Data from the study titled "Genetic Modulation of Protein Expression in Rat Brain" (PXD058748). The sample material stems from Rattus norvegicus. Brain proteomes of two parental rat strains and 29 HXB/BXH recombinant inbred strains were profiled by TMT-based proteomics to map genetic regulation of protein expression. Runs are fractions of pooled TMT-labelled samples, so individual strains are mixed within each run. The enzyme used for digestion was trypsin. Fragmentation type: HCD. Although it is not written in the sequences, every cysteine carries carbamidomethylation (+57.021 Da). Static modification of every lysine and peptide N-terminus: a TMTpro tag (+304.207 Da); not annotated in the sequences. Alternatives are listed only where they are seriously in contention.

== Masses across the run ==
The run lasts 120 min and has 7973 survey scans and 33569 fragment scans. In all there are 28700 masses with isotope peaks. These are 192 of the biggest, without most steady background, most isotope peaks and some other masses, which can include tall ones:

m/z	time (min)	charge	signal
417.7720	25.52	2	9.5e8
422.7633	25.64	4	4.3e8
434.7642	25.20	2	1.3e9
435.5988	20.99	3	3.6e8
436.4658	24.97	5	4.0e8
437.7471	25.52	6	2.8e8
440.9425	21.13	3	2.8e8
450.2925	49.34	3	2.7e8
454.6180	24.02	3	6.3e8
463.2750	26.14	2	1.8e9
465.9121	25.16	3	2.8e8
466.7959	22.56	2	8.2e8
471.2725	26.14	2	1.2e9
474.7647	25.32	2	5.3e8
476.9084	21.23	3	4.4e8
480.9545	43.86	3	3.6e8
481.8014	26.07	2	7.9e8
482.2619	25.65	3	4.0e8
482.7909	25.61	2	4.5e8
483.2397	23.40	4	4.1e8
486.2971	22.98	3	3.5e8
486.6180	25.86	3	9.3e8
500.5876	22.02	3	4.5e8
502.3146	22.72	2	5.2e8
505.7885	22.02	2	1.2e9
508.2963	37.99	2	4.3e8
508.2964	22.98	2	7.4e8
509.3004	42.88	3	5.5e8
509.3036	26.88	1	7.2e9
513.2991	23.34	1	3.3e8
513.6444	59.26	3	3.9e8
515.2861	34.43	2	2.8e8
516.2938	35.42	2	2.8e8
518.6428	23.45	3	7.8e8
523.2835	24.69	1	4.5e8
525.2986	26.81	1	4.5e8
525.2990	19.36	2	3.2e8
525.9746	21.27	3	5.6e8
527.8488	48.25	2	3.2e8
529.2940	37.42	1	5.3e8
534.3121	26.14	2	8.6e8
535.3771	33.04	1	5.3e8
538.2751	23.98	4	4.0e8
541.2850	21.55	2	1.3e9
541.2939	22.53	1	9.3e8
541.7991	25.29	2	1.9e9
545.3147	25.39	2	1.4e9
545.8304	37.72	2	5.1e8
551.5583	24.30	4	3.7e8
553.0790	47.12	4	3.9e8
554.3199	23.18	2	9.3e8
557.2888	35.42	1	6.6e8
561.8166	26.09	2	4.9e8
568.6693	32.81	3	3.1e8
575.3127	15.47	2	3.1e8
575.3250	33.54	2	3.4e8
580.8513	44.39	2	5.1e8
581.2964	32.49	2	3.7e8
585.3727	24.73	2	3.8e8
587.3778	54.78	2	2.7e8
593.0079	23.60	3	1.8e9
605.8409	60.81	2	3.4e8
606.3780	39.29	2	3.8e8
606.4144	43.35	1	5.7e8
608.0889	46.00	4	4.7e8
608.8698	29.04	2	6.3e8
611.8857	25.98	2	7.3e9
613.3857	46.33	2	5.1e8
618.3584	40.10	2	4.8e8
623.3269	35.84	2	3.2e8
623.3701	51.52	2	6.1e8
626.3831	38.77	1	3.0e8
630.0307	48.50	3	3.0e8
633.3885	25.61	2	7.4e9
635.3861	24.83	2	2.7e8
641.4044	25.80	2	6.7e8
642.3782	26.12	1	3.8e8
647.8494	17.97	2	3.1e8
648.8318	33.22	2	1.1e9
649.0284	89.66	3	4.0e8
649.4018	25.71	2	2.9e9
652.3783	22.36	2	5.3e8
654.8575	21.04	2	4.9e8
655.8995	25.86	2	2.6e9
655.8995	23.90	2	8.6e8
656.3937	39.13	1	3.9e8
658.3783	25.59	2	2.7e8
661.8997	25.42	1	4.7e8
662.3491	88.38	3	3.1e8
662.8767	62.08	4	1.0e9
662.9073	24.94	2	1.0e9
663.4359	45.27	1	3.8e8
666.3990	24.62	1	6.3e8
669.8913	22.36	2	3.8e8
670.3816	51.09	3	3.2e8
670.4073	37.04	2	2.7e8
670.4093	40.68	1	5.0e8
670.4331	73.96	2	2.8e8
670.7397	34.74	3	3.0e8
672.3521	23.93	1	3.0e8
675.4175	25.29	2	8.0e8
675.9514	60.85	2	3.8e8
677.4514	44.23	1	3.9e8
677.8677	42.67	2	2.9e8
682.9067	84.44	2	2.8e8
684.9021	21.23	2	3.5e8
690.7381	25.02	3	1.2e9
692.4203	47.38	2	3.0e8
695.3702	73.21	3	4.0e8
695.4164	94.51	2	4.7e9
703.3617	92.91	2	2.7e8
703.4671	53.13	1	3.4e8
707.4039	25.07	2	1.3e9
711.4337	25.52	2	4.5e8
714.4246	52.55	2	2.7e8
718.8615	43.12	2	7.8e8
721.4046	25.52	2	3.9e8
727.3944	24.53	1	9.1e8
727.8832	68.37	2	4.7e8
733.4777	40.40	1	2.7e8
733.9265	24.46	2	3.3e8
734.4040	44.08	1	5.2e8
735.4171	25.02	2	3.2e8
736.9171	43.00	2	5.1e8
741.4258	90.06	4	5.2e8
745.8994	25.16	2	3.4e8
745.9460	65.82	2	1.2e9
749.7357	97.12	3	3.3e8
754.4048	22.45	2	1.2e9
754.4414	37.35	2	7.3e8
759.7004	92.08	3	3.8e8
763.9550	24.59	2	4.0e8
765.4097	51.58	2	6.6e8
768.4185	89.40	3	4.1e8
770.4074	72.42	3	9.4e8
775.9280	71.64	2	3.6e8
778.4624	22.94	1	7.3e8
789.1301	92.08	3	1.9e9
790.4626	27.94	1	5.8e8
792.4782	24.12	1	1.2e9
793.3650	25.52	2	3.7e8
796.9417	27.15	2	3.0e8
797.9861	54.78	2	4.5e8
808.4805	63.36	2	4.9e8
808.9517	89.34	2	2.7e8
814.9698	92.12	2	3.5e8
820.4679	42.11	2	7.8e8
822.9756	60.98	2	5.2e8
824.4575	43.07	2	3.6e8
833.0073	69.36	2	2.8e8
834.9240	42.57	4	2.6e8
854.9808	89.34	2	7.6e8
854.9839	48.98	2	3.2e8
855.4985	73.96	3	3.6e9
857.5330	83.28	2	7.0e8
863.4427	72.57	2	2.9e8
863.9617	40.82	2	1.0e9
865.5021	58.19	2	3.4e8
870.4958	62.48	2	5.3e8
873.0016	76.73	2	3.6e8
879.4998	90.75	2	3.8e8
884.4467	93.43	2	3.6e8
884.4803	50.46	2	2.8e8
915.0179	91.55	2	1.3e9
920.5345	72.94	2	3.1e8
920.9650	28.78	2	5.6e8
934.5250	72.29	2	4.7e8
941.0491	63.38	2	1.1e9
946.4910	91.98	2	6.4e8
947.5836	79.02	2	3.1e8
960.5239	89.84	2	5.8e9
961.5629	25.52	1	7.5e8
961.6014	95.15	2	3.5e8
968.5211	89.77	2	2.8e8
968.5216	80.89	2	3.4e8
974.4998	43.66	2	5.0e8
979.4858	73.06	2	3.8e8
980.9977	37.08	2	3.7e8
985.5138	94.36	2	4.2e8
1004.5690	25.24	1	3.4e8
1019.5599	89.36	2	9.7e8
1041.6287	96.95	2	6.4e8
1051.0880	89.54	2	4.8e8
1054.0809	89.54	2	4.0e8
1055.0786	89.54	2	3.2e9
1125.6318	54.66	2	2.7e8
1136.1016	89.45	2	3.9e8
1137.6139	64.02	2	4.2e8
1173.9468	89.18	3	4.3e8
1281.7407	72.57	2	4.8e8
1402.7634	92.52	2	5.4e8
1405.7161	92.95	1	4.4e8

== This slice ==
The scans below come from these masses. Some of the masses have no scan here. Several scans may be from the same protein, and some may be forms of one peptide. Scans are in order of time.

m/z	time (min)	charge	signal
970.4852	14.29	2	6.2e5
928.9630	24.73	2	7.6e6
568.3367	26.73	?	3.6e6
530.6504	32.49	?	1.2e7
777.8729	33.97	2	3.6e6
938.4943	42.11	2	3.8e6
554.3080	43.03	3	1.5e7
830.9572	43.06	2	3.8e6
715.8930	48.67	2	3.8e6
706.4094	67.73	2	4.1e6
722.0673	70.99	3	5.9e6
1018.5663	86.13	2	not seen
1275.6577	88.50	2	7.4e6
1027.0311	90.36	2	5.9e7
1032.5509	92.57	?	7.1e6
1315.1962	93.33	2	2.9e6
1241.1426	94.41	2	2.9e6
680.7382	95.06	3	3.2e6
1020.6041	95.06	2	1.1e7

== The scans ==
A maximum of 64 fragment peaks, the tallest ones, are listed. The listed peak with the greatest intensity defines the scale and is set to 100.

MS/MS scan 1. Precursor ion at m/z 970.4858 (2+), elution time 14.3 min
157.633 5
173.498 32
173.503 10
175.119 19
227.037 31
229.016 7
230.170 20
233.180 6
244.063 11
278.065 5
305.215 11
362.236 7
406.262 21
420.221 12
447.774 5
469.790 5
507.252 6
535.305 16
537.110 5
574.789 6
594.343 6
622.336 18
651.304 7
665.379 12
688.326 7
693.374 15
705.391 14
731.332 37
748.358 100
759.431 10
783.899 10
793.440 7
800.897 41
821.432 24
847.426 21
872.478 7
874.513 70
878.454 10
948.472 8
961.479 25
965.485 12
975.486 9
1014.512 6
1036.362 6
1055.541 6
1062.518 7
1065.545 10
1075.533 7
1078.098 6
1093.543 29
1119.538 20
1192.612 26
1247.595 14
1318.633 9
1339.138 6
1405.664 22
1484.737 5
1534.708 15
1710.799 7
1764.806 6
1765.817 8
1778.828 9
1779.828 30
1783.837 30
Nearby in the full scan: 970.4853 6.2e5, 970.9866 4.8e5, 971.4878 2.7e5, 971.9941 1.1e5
Assigned peaks:
- y1, 175.119
- y4, 420.221
- y5, 507.252
- y7, 651.304
- y8, 748.358
- y9, 847.426
- y10, 975.486
- y11, 1062.518
- y12, 1119.538
- y13, 1247.595
- y14, 1318.633
- y15, 1405.664
- y16, 1534.708
- b1, 406.262
- b2, 535.305
- b3, 622.336
- b4, 693.374
- b5, 821.432
- b6, 878.454
- b7, 965.485
- b8, 1093.543
- b9, 1192.612
- y8-NH3, 731.332
- b8-H2O, 1075.533
- a3, 594.343
- a4, 665.379
- a5, 793.440
- a8, 1065.545
- precursor-H2O++, 961.479
- intact tag, 305.215
Proposed peptide: TESAQGSQVPGSSGSTR
Confidence: high, 99%
Not ruled out: nothing close
From: Inactive tyrosine-protein kinase PEAK1 (Peak1, D4A563)

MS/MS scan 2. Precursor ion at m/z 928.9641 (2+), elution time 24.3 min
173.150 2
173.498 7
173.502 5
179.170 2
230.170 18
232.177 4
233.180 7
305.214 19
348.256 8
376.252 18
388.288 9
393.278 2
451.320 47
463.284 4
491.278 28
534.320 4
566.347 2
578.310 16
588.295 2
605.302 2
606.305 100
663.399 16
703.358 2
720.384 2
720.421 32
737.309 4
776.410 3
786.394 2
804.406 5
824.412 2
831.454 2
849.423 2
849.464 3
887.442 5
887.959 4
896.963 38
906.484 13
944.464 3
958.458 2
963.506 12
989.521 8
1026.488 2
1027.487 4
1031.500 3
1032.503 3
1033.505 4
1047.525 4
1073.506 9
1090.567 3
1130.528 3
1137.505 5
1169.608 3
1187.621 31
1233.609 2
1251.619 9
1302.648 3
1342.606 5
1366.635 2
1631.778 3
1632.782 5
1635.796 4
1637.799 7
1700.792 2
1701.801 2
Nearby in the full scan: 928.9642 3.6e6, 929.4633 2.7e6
Assigned peaks:
- y1, 451.320
- y2, 566.347
- y3, 663.399
- y4, 720.421
- y5, 849.464
- y6, 906.484
- y9, 1251.619
- y10, 1366.635
- b1, 376.252
- b2, 491.278
- b3, 606.305
- b4, 703.358
- b5, 804.406
- b8, 1137.505
- y5-H2O, 831.454
- y7-CH4SO, 989.521
- y8-CH4SO, 1090.567
- y9-CH4SO, 1187.621
- y9-H2O, 1233.609
- y10-CH4SO, 1302.648
- b3-H2O, 588.295
- b5-H2O, 786.394
- b6-CH4SO, 887.442
- b7-CH4SO, 944.464
- b8-CH4SO, 1073.506
- b9-CH4SO, 1130.528
- b11-CH4SO, 1342.606
- a1, 348.256
- a2, 463.284
- a3, 578.310
- a5, 776.410
- precursor-CH4SO++, 896.963
- intact tag, 305.214
Proposed peptide: ADDPTM[Oxidation]GEGPDK
Confidence: high, 99%
Not ruled out: nothing close
From: Syntaxin-binding protein 1 (Stxbp1, P61765)

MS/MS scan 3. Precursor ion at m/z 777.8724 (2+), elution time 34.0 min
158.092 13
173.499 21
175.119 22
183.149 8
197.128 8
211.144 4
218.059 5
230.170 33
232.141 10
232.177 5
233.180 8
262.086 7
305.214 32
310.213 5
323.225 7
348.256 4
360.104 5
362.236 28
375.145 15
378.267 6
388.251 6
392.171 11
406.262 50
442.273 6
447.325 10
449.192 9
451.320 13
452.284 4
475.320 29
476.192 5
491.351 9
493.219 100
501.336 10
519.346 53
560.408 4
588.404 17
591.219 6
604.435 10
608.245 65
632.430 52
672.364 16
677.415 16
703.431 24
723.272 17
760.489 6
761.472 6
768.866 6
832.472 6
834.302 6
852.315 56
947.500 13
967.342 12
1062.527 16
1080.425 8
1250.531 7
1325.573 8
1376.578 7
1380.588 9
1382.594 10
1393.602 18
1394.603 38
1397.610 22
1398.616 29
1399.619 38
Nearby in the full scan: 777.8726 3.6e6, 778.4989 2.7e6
Assigned peaks:
- y1, 175.119
- y2, 232.141
- y3, 392.171
- y4, 493.219
- y5, 608.245
- y6, 723.272
- y7, 852.315
- y8, 967.342
- y9, 1080.425
- b1, 362.236
- b2, 475.320
- b3, 588.404
- b4, 703.431
- b5, 832.472
- b6, 947.500
- b7, 1062.527
- y1-NH3, 158.092
- y3-NH3, 375.145
- y4-NH3, 476.192
- y5-NH3, 591.219
- y7-H2O, 834.302
- a2, 447.325
- a3, 560.408
- precursor-H2O++, 768.866
- CG internal, 218.059
- TC internal, 262.086
- DED internal, 360.104
- intact tag, 305.214
Proposed peptide: GLLDEDDTCGR
Confidence: high, 99%
Not ruled out: nothing close
From: Junction plakoglobin (Jup, Q6P0K8)

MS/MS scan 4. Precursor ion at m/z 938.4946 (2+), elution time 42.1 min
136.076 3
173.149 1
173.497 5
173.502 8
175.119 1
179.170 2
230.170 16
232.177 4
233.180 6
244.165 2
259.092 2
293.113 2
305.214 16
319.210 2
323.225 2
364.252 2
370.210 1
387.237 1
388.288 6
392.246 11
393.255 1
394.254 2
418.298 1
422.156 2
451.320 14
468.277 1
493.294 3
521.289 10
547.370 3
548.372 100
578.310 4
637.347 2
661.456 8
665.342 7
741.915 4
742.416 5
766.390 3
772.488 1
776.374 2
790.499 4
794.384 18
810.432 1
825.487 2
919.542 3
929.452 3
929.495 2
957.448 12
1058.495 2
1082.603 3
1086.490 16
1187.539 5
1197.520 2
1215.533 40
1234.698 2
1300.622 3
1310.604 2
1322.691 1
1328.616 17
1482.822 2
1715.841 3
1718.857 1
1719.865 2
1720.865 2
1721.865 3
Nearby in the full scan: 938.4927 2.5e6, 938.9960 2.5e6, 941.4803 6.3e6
Assigned peaks:
- y1, 451.320
- y2, 548.372
- y3, 661.456
- y4, 790.499
- y5, 919.542
- y6, 1082.603
- b1, 392.246
- b2, 521.289
- b3, 578.310
- b4, 665.342
- b5, 794.384
- b6, 957.448
- b7, 1086.490
- b8, 1215.533
- b9, 1328.616
- y4-H2O, 772.488
- b5-H2O, 776.374
- b8-H2O, 1197.520
- b9-H2O, 1310.604
- a1, 364.252
- a2, 493.294
- a4, 637.347
- a5, 766.390
- a6, 929.452
- a7, 1058.495
- a8, 1187.539
- a9, 1300.622
- precursor-H2O++, 929.495
- EE internal, 259.092
- EY internal, 293.113
- EYE internal, 422.156
- immonium Y, 136.076
- intact tag, 305.214
Proposed peptide: SEGSEYEEIPK
Confidence: fairly high, 90%
Not ruled out: SEGSEYEELPK (very low, 10%)
I/L variants: identical fragment masses.
From: Protein PRRC2A (Prrc2a, Q6MG48)

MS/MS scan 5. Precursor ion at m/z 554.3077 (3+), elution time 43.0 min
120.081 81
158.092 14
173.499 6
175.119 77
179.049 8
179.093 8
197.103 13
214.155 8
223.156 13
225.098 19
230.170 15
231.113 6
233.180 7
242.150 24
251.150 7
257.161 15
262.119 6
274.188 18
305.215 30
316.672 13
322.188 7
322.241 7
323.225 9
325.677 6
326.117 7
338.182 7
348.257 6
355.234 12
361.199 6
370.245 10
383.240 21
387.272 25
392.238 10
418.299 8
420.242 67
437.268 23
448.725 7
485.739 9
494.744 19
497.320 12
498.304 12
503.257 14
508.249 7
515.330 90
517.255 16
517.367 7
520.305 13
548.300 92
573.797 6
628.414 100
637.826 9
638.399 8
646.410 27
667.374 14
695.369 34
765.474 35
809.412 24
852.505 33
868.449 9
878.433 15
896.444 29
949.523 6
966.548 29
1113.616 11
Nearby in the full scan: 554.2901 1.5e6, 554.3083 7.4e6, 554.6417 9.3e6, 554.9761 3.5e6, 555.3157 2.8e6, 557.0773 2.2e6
Assigned peaks:
- y1, 175.119
- y2, 274.188
- y3, 387.272
- y4, 515.330
- y5, 628.414
- y6, 765.474
- y6++, 383.240
- y7, 852.505
- y8, 966.548
- y9, 1113.616
- b1, 420.242
- b2, 548.300
- b3, 695.369
- b4, 809.412
- b5, 896.444
- b6++, 517.255
- b7++, 573.797
- b8++, 637.826
- y1-NH3, 158.092
- y2-NH3, 257.161
- y3-NH3, 370.245
- y4-H2O, 497.320
- y4-NH3, 498.304
- y8-NH3, 949.523
- b5-H2O, 878.433
- b6-H2O++, 508.249
- a2, 520.305
- a3, 667.374
- a5, 868.449
- SH-CO internal, 197.103
- IQ-CO internal, 214.155
- HI-CO internal, 223.156
- SH internal, 225.098
- IQ internal, 242.150
- HI internal, 251.150
- FN internal, 262.119
- SHI internal, 338.182
- IQL internal, 355.234
- immonium F, 120.081
- intact tag, 305.215
Proposed peptide: DQFNSHIQLVR
Confidence: high, 99%
Not ruled out: nothing close
From: Ring finger protein 214 (Rnf214, D4A3V4)

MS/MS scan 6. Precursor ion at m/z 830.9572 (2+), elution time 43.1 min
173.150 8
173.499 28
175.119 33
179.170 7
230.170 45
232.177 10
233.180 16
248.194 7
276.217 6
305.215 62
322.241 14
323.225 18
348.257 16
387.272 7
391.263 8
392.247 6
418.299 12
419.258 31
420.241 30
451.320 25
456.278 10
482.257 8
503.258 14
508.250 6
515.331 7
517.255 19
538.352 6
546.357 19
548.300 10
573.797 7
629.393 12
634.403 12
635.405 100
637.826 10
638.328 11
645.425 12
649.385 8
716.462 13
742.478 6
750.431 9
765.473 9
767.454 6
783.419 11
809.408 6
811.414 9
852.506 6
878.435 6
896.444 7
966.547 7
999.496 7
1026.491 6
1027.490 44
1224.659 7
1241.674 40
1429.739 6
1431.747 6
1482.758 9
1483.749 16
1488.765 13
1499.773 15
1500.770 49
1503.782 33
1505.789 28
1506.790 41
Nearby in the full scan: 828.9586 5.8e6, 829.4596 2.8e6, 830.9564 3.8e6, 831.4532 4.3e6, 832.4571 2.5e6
Same neutral mass as scan 5, in a different charge state and at about the same time. Recurring here: scan 5's b7++, b8++, y1, y3, y4, y6, y7 and y8.
Assigned peaks:
- y1, 175.119
- y3, 387.272
- y4, 515.331
- y6, 765.473
- y7, 852.506
- y8, 966.547
- y10, 1241.674
- b1, 420.241
- b2, 548.300
- b4, 809.408
- b5, 896.444
- b6++, 517.255
- b7++, 573.797
- b8++, 637.826
- y10-NH3, 1224.659
- b5-H2O, 878.435
- b6-H2O++, 508.250
- a1, 392.247
- intact tag, 305.215
- b8++ isotope, 638.328
Proposed peptide: DQFNSHIQLVR
Confidence: high, 99%
Not ruled out: nothing close
From: Ring finger protein 214 (Rnf214, D4A3V4)

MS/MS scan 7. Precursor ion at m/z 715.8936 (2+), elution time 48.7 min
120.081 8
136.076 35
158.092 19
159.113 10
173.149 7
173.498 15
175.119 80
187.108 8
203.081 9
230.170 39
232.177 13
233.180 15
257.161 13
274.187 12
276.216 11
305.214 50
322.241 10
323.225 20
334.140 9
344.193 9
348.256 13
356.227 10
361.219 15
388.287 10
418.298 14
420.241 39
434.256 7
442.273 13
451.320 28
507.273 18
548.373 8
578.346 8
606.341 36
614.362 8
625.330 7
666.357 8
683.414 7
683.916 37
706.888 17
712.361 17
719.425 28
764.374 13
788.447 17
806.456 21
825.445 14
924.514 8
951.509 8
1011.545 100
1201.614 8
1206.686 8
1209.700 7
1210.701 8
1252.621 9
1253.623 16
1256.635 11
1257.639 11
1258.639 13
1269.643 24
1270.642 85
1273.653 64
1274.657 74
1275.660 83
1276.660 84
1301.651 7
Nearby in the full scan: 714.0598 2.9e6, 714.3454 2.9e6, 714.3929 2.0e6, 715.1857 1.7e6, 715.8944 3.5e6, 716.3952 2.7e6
Assigned peaks:
- y1, 175.119
- y2, 274.187
- y3, 361.219
- y5, 625.330
- y6, 712.361
- y7, 825.445
- y8, 924.514
- y9, 1011.545
- b1, 420.241
- b2, 507.273
- b3, 606.341
- b4, 719.425
- b5, 806.456
- y1-NH3, 158.092
- y2-NH3, 257.161
- y3-NH3, 344.193
- b5-H2O, 788.447
- b6-H2O, 951.509
- a3, 578.346
- precursor-H2O++, 706.888
- immonium Y, 136.076
- intact tag, 305.214
Proposed peptide: DSVLSYTSVR
Confidence: high, 99%
Not ruled out: nothing close
From: Phosphatidylinositol 3,4,5-trisphosphate-dependent Rac exchanger 1 protein (Prex1, A0A8I6GLR6)

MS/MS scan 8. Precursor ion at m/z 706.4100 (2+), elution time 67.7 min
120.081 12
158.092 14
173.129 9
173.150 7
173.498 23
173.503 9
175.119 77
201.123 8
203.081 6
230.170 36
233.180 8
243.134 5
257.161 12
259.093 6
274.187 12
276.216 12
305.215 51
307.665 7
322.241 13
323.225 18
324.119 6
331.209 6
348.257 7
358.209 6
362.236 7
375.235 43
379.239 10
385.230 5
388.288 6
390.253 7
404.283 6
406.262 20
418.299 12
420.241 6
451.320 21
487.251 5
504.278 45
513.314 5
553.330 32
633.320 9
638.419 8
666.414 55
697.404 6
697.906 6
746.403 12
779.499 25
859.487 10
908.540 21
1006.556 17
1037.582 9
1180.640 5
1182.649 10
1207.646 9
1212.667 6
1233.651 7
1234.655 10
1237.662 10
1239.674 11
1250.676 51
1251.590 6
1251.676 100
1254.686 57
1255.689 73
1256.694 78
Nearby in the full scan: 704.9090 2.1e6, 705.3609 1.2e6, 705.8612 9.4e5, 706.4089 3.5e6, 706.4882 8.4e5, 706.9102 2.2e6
Assigned peaks:
- y1, 175.119
- y2, 274.187
- y3, 375.235
- y4, 504.278
- y5, 633.320
- y6, 746.403
- y7, 859.487
- y8, 1006.556
- b1, 406.262
- b2, 553.330
- b3, 666.414
- b4, 779.499
- b5, 908.540
- b6, 1037.582
- y1-NH3, 158.092
- y2-NH3, 257.161
- y3-NH3, 358.209
- y4-NH3, 487.251
- a3, 638.419
- precursor-H2O++, 697.404
- immonium F, 120.081
- intact tag, 305.215
- precursor-H2O++ isotope, 697.906
Proposed peptide: TFIIEETVR
Confidence: high, 99%
Not ruled out: nothing close
From: Voltage-gated potassium channel subunit beta-1 (Kcnab2, A0A0G2K670)

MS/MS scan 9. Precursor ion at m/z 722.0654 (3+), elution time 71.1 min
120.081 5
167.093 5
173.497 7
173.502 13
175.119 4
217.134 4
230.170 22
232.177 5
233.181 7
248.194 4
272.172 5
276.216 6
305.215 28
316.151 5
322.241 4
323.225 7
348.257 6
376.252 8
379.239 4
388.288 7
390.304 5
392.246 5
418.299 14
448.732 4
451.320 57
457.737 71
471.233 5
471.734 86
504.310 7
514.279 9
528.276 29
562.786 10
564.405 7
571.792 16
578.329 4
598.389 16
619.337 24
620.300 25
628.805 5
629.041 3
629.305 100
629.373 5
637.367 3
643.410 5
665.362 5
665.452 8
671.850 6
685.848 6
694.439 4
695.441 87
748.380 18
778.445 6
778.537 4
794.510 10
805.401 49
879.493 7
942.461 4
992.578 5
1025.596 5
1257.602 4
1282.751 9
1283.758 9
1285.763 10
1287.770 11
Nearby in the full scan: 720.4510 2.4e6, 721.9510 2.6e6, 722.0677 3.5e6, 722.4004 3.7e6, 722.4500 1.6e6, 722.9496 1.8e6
Assigned peaks:
- y1, 451.320
- y2, 598.389
- y3, 695.441
- y4, 794.510
- b1, 376.252
- b2, 504.310
- b3, 619.337
- b4, 748.380
- b5, 805.401
- b6, 942.461
- b6++, 471.734
- b7++, 528.276
- b8++, 571.792
- b9, 1257.602
- b9++, 629.305
- b10++, 685.848
- b8-H2O++, 562.786
- b9-H2O++, 620.300
- a1, 348.257
- LSD internal, 316.151
- immonium F, 120.081
- intact tag, 305.215
Proposed peptide: AQDEGHLSDIVPFK
Confidence: high, 99%
Not ruled out: nothing close
From: Trifunctional enzyme subunit beta, mitochondrial (Hadhb, Q60587)

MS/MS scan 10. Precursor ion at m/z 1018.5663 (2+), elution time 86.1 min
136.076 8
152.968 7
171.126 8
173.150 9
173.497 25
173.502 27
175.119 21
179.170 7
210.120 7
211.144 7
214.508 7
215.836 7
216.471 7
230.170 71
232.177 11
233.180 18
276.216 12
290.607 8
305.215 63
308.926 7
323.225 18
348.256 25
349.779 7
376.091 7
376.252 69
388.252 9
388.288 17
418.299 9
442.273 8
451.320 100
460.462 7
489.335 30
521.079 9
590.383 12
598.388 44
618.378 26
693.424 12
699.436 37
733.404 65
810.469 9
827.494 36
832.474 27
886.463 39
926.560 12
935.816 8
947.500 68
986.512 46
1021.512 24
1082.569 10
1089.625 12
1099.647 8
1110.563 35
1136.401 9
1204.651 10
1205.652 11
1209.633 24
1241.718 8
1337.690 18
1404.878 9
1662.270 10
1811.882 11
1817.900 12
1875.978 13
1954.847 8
Assigned peaks:
- y1, 451.320
- y2, 598.388
- y3, 699.436
- y4, 827.494
- y5, 926.560
- y6, 1089.625
- y7, 1204.651
- b1, 376.252
- b2, 489.335
- b3, 618.378
- b4, 733.404
- b5, 832.474
- b6, 947.500
- b7, 1110.563
- b8, 1209.633
- b9, 1337.690
- y4-NH3, 810.469
- a1, 348.256
- a3, 590.383
- a7, 1082.569
- immonium Y, 136.076
- intact tag, 305.215
- y7 isotope, 1205.652
Proposed peptide: ALEDVDYVQTFK
Confidence: high, 99%
Not ruled out: nothing close
From: SMEK homolog 1 (Ppp4r3a, A0A8I6AS21)

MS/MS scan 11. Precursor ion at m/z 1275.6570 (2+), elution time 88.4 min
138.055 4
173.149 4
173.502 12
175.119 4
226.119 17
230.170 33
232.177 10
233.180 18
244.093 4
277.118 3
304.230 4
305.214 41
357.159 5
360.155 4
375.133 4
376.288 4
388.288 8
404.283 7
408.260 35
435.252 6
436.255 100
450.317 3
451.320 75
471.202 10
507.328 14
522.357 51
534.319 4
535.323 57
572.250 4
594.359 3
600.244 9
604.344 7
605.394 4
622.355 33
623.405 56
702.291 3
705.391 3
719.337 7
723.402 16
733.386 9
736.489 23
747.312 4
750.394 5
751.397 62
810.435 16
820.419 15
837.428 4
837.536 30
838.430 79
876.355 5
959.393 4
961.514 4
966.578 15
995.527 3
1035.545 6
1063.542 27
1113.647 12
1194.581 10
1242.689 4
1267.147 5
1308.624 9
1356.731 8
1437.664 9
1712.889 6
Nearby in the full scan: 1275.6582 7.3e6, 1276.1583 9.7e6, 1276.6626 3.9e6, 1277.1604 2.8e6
Assigned peaks:
- y1, 451.320
- y2, 522.357
- y3, 623.405
- y4, 736.489
- y5, 837.536
- y6, 966.578
- y7, 1113.647
- y8, 1242.689
- y9, 1356.731
- y12, 1712.889
- b1, 436.255
- b2, 535.323
- b3, 622.355
- b4, 751.397
- b5, 838.430
- b7, 1063.542
- b8, 1194.581
- b9, 1308.624
- b10, 1437.664
- y3-H2O, 605.394
- b3-H2O, 604.344
- b4-H2O, 733.386
- b5-H2O, 820.419
- a1, 408.260
- a2, 507.328
- a3, 594.359
- a4, 723.402
- a5, 810.435
- a7, 1035.545
- precursor-NH3++, 1267.147
- PQ internal, 226.119
- NE internal, 244.093
- EF internal, 277.118
- PQM internal, 357.159
- MNE internal, 375.133
- PQMN internal, 471.202
- PQMNE internal, 600.244
- PQMNEF internal, 747.312
- intact tag, 305.214
Proposed peptide: MVSESPQMNEFETLTAK
Confidence: high, 99%
Not ruled out: nothing close
From: Kinesin-like protein KIF21A (Kif21a, D3ZCG2)

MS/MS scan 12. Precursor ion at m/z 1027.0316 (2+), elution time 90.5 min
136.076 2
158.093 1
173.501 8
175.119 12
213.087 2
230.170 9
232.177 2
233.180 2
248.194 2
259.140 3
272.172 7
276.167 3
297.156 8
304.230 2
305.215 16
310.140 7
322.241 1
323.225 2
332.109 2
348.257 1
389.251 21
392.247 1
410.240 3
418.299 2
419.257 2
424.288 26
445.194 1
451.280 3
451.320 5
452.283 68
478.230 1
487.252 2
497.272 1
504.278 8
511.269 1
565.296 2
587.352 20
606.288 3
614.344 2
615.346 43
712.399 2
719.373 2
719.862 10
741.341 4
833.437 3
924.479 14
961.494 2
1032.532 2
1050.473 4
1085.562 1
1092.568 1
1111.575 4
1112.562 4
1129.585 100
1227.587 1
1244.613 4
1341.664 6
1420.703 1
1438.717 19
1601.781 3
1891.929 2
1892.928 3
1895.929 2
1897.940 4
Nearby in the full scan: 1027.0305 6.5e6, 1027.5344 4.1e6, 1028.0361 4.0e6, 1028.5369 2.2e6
Assigned peaks:
- y1, 175.119
- y2, 276.167
- y3, 389.251
- y4, 504.278
- y7, 833.437
- y8, 961.494
- y9, 1032.532
- y10, 1129.585
- y10++, 565.296
- y11, 1244.613
- y12, 1341.664
- y13, 1438.717
- y13++, 719.862
- y14, 1601.781
- b1, 452.283
- b2, 615.346
- b3, 712.399
- b5, 924.479
- b7, 1092.568
- y1-NH3, 158.093
- y2-NH3, 259.140
- y4-NH3, 487.252
- y10-H2O, 1111.575
- y10-NH3, 1112.562
- y11-NH3, 1227.587
- y13-H2O, 1420.703
- a1, 424.288
- a2, 587.352
- PD internal, 213.087
- PAQ internal, 297.156
- PPD internal, 310.140
- SED internal, 332.109
- PAQL internal, 410.240
- LSED internal, 445.194
- PPDPA internal, 478.230
- PAQLS internal, 497.272
- PPDPAQ internal, 606.288
- immonium Y, 136.076
- intact tag, 305.215
Proposed peptide: FYPPDPAQLSEDITR
Confidence: high, 99%
Not ruled out: nothing close
From: Type II brain 4.1 minor isoform (Q9JMB2)

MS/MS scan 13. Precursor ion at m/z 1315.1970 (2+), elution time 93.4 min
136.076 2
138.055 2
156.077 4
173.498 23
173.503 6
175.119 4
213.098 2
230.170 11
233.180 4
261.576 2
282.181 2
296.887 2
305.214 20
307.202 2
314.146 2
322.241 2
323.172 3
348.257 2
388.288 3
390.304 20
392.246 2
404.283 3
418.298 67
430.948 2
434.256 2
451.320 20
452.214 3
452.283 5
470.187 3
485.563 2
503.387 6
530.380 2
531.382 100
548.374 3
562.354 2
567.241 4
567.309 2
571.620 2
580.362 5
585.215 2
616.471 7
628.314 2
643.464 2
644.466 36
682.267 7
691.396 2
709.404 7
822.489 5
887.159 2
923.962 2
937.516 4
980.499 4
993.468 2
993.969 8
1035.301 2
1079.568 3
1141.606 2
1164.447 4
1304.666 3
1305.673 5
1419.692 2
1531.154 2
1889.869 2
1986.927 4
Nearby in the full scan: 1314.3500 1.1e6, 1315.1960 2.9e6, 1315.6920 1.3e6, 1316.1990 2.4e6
Assigned peaks:
- y1, 451.320
- y2, 580.362
- y3, 709.404
- y4, 822.489
- y5, 937.516
- y7, 1141.606
- y8, 1304.666
- y9, 1419.692
- y14++, 993.468
- b1, 418.298
- b2, 531.382
- b3, 644.466
- y2-H2O, 562.354
- y3-H2O, 691.396
- a1, 390.304
- a2, 503.387
- a3, 616.471
- PPQ internal, 323.172
- PPQE internal, 452.214
- PQED internal, 470.187
- PPQED internal, 567.241
- PQEDD internal, 585.215
- PPQEDD internal, 682.267
- immonium Y, 136.076
- intact tag, 305.214
- y8 isotope, 1305.673
Proposed peptide: LLIPPQEDDYGFDLEEK
Confidence: high, 99%
Not ruled out: nothing close
From: Phosphatidylinositol 3,4,5-trisphosphate-dependent Rac exchanger 1 protein (Prex1, A0A8I6GLR6)

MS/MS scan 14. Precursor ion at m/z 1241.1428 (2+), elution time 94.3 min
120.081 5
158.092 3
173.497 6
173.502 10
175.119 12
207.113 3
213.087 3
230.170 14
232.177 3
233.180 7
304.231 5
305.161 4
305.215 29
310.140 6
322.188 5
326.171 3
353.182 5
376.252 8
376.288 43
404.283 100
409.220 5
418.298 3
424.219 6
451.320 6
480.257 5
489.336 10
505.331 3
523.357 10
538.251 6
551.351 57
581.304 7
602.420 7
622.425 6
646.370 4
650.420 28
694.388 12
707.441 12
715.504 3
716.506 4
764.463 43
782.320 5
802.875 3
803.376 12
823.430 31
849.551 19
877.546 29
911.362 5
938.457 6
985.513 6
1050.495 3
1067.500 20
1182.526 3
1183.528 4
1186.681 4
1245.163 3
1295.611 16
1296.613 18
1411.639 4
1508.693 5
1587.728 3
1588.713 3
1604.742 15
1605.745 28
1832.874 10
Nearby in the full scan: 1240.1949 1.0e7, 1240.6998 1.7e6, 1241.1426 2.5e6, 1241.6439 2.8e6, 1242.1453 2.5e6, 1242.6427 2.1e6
Assigned peaks:
- y1, 175.119
- y2, 322.188
- y3, 409.220
- y4, 480.257
- y5, 581.304
- y6, 694.388
- y7, 823.430
- y8, 938.457
- y9, 1067.500
- y10, 1182.526
- y11, 1295.611
- y14, 1604.742
- y14++, 802.875
- b1, 404.283
- b2, 551.351
- b3, 650.420
- b4, 707.441
- b5, 764.463
- b6, 877.546
- b9, 1186.681
- y1-NH3, 158.092
- y2-NH3, 305.161
- y14-NH3, 1587.728
- a1, 376.288
- a2, 523.357
- a3, 622.425
- a6, 849.551
- PD internal, 213.087
- PPD internal, 310.140
- PDI internal, 326.171
- PPDID internal, 538.251
- immonium F, 120.081
- intact tag, 305.215
- y10 isotope, 1183.528
- y11 isotope, 1296.613
- y14 isotope, 1605.745
Proposed peptide: VFVGGLPPDIDEDEITASFR
Confidence: high, 99%
Not ruled out: nothing close
From: Cytoplasmic polyadenylation element binding protein 2 (Cpeb2, A0ABK0LST5)

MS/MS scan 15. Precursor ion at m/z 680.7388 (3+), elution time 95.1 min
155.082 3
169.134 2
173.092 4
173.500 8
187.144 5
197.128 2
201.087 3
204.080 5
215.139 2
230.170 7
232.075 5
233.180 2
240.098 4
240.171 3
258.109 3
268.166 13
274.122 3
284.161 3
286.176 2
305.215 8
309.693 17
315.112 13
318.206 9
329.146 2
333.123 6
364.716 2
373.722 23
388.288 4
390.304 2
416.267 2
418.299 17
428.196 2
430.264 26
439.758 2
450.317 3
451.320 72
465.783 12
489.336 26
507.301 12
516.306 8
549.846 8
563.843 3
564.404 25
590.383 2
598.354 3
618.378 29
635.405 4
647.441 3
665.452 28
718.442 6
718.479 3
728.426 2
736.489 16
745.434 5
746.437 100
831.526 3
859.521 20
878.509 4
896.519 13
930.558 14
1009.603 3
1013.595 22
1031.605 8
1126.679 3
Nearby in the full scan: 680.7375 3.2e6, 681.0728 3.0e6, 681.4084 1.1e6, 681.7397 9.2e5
Assigned peaks:
- y1, 451.320
- y2, 564.404
- y3, 665.452
- y4, 736.489
- y5, 896.519
- y6, 1009.603
- b1, 418.299
- b2, 489.336
- b3, 618.378
- b4, 746.437
- b5, 859.521
- b6, 930.558
- b7, 1031.605
- y3-H2O, 647.441
- y4-H2O, 718.479
- y5-H2O, 878.509
- y5-H2O++, 439.758
- b4-H2O, 728.426
- b7-H2O, 1013.595
- b8-H2O, 1126.679
- a1, 390.304
- a3, 590.383
- a4, 718.442
- a5, 831.526
- AT-H2O internal, 155.082
- AT internal, 173.092
- TL-CO internal, 187.144
- TL-H2O internal, 197.128
- AE internal, 201.087
- CA-CO internal, 204.080
- TL internal, 215.139
- CA internal, 232.075
- EQ-H2O internal, 240.098
- EQ internal, 258.109
- IAT-H2O internal, 268.166
- LC internal, 274.122
- IAT internal, 286.176
- CAT-H2O internal, 315.112
- AEQ internal, 329.146
- CAT internal, 333.123
- intact tag, 305.215
Proposed peptide: LAEQIATLCATLK
Confidence: high, 99%
Not ruled out: nothing close
From: Syntaxin-binding protein 1 (Stxbp1, P61765)

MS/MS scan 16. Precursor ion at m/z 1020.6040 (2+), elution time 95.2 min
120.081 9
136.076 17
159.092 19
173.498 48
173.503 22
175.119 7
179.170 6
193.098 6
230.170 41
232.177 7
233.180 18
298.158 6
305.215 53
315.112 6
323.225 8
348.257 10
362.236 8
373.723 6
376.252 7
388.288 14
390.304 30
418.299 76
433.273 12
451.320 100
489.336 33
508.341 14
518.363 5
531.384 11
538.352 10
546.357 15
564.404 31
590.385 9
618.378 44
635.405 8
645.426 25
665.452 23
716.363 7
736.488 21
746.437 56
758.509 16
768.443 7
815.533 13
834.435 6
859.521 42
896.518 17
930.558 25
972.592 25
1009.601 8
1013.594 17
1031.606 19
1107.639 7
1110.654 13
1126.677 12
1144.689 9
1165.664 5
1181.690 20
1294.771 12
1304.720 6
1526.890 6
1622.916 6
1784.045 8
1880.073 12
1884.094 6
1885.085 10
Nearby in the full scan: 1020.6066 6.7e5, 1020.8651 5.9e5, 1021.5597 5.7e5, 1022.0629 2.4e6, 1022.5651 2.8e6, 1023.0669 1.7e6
Same neutral mass as scan 15, in a different charge state and at about the same time. Shared peaks include that scan's b6, b7, y1, y2, y3, y4, y5 and y6.
Assigned peaks:
- y1, 451.320
- y2, 564.404
- y3, 665.452
- y4, 736.488
- y5, 896.518
- y6, 1009.601
- y7, 1110.654
- y8, 1181.690
- y9, 1294.771
- y12, 1622.916
- b1, 418.299
- b2, 489.336
- b3, 618.378
- b4, 746.437
- b5, 859.521
- b6, 930.558
- b7, 1031.606
- b8, 1144.689
- b9, 1304.720
- b7-H2O, 1013.594
- b8-H2O, 1126.677
- a1, 390.304
- a3, 590.385
- intact tag, 305.215
Proposed peptide: LAEQIATLCATLK
Confidence: high, 99%
Not ruled out: nothing close
From: Syntaxin-binding protein 1 (Stxbp1, P61765)

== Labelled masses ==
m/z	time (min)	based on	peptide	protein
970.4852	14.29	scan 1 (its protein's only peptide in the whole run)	TESAQGSQVPGSSGSTR	Peak1 (rests on one peptide)
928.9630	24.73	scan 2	ADDPTM[Oxidation]GEGPDK	Stxbp1
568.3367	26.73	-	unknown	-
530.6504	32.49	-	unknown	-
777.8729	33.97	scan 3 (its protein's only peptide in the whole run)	GLLDEDDTCGR	Jup (rests on one peptide)
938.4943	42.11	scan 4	SEGSEYEEIPK	Prrc2a
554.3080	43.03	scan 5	DQFNSHIQLVR	Rnf214
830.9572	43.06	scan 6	DQFNSHIQLVR	Rnf214
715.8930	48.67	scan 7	DSVLSYTSVR	Prex1
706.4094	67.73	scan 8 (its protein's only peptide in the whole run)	TFIIEETVR	Kcnab2 (rests on one peptide)
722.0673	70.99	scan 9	AQDEGHLSDIVPFK	Hadhb
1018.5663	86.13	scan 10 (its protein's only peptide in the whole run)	ALEDVDYVQTFK	Ppp4r3a (rests on one peptide)
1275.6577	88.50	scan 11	MVSESPQMNEFETLTAK	Kif21a
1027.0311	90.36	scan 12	FYPPDPAQLSEDITR	Type II brain 4.1 minor isoform (Q9JMB2)
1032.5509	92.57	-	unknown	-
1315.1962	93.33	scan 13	LLIPPQEDDYGFDLEEK	Prex1
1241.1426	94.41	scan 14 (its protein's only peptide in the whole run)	VFVGGLPPDIDEDEITASFR	Cpeb2 (rests on one peptide)
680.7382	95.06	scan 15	LAEQIATLCATLK	Stxbp1
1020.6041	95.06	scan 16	LAEQIATLCATLK	Stxbp1

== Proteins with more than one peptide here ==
- Scans 2, 15 and 16: 2 peptides of Syntaxin-binding protein 1 (Stxbp1, P61765). These scans cover residues 172-184 and 214-225 of its 594 residues.
- Scans 7 and 13: 2 peptides of Phosphatidylinositol 3,4,5-trisphosphate-dependent Rac exchanger 1 protein (Prex1, A0A8I6GLR6). These scans cover residues 621-637 and 1165-1174 of its 1646 residues.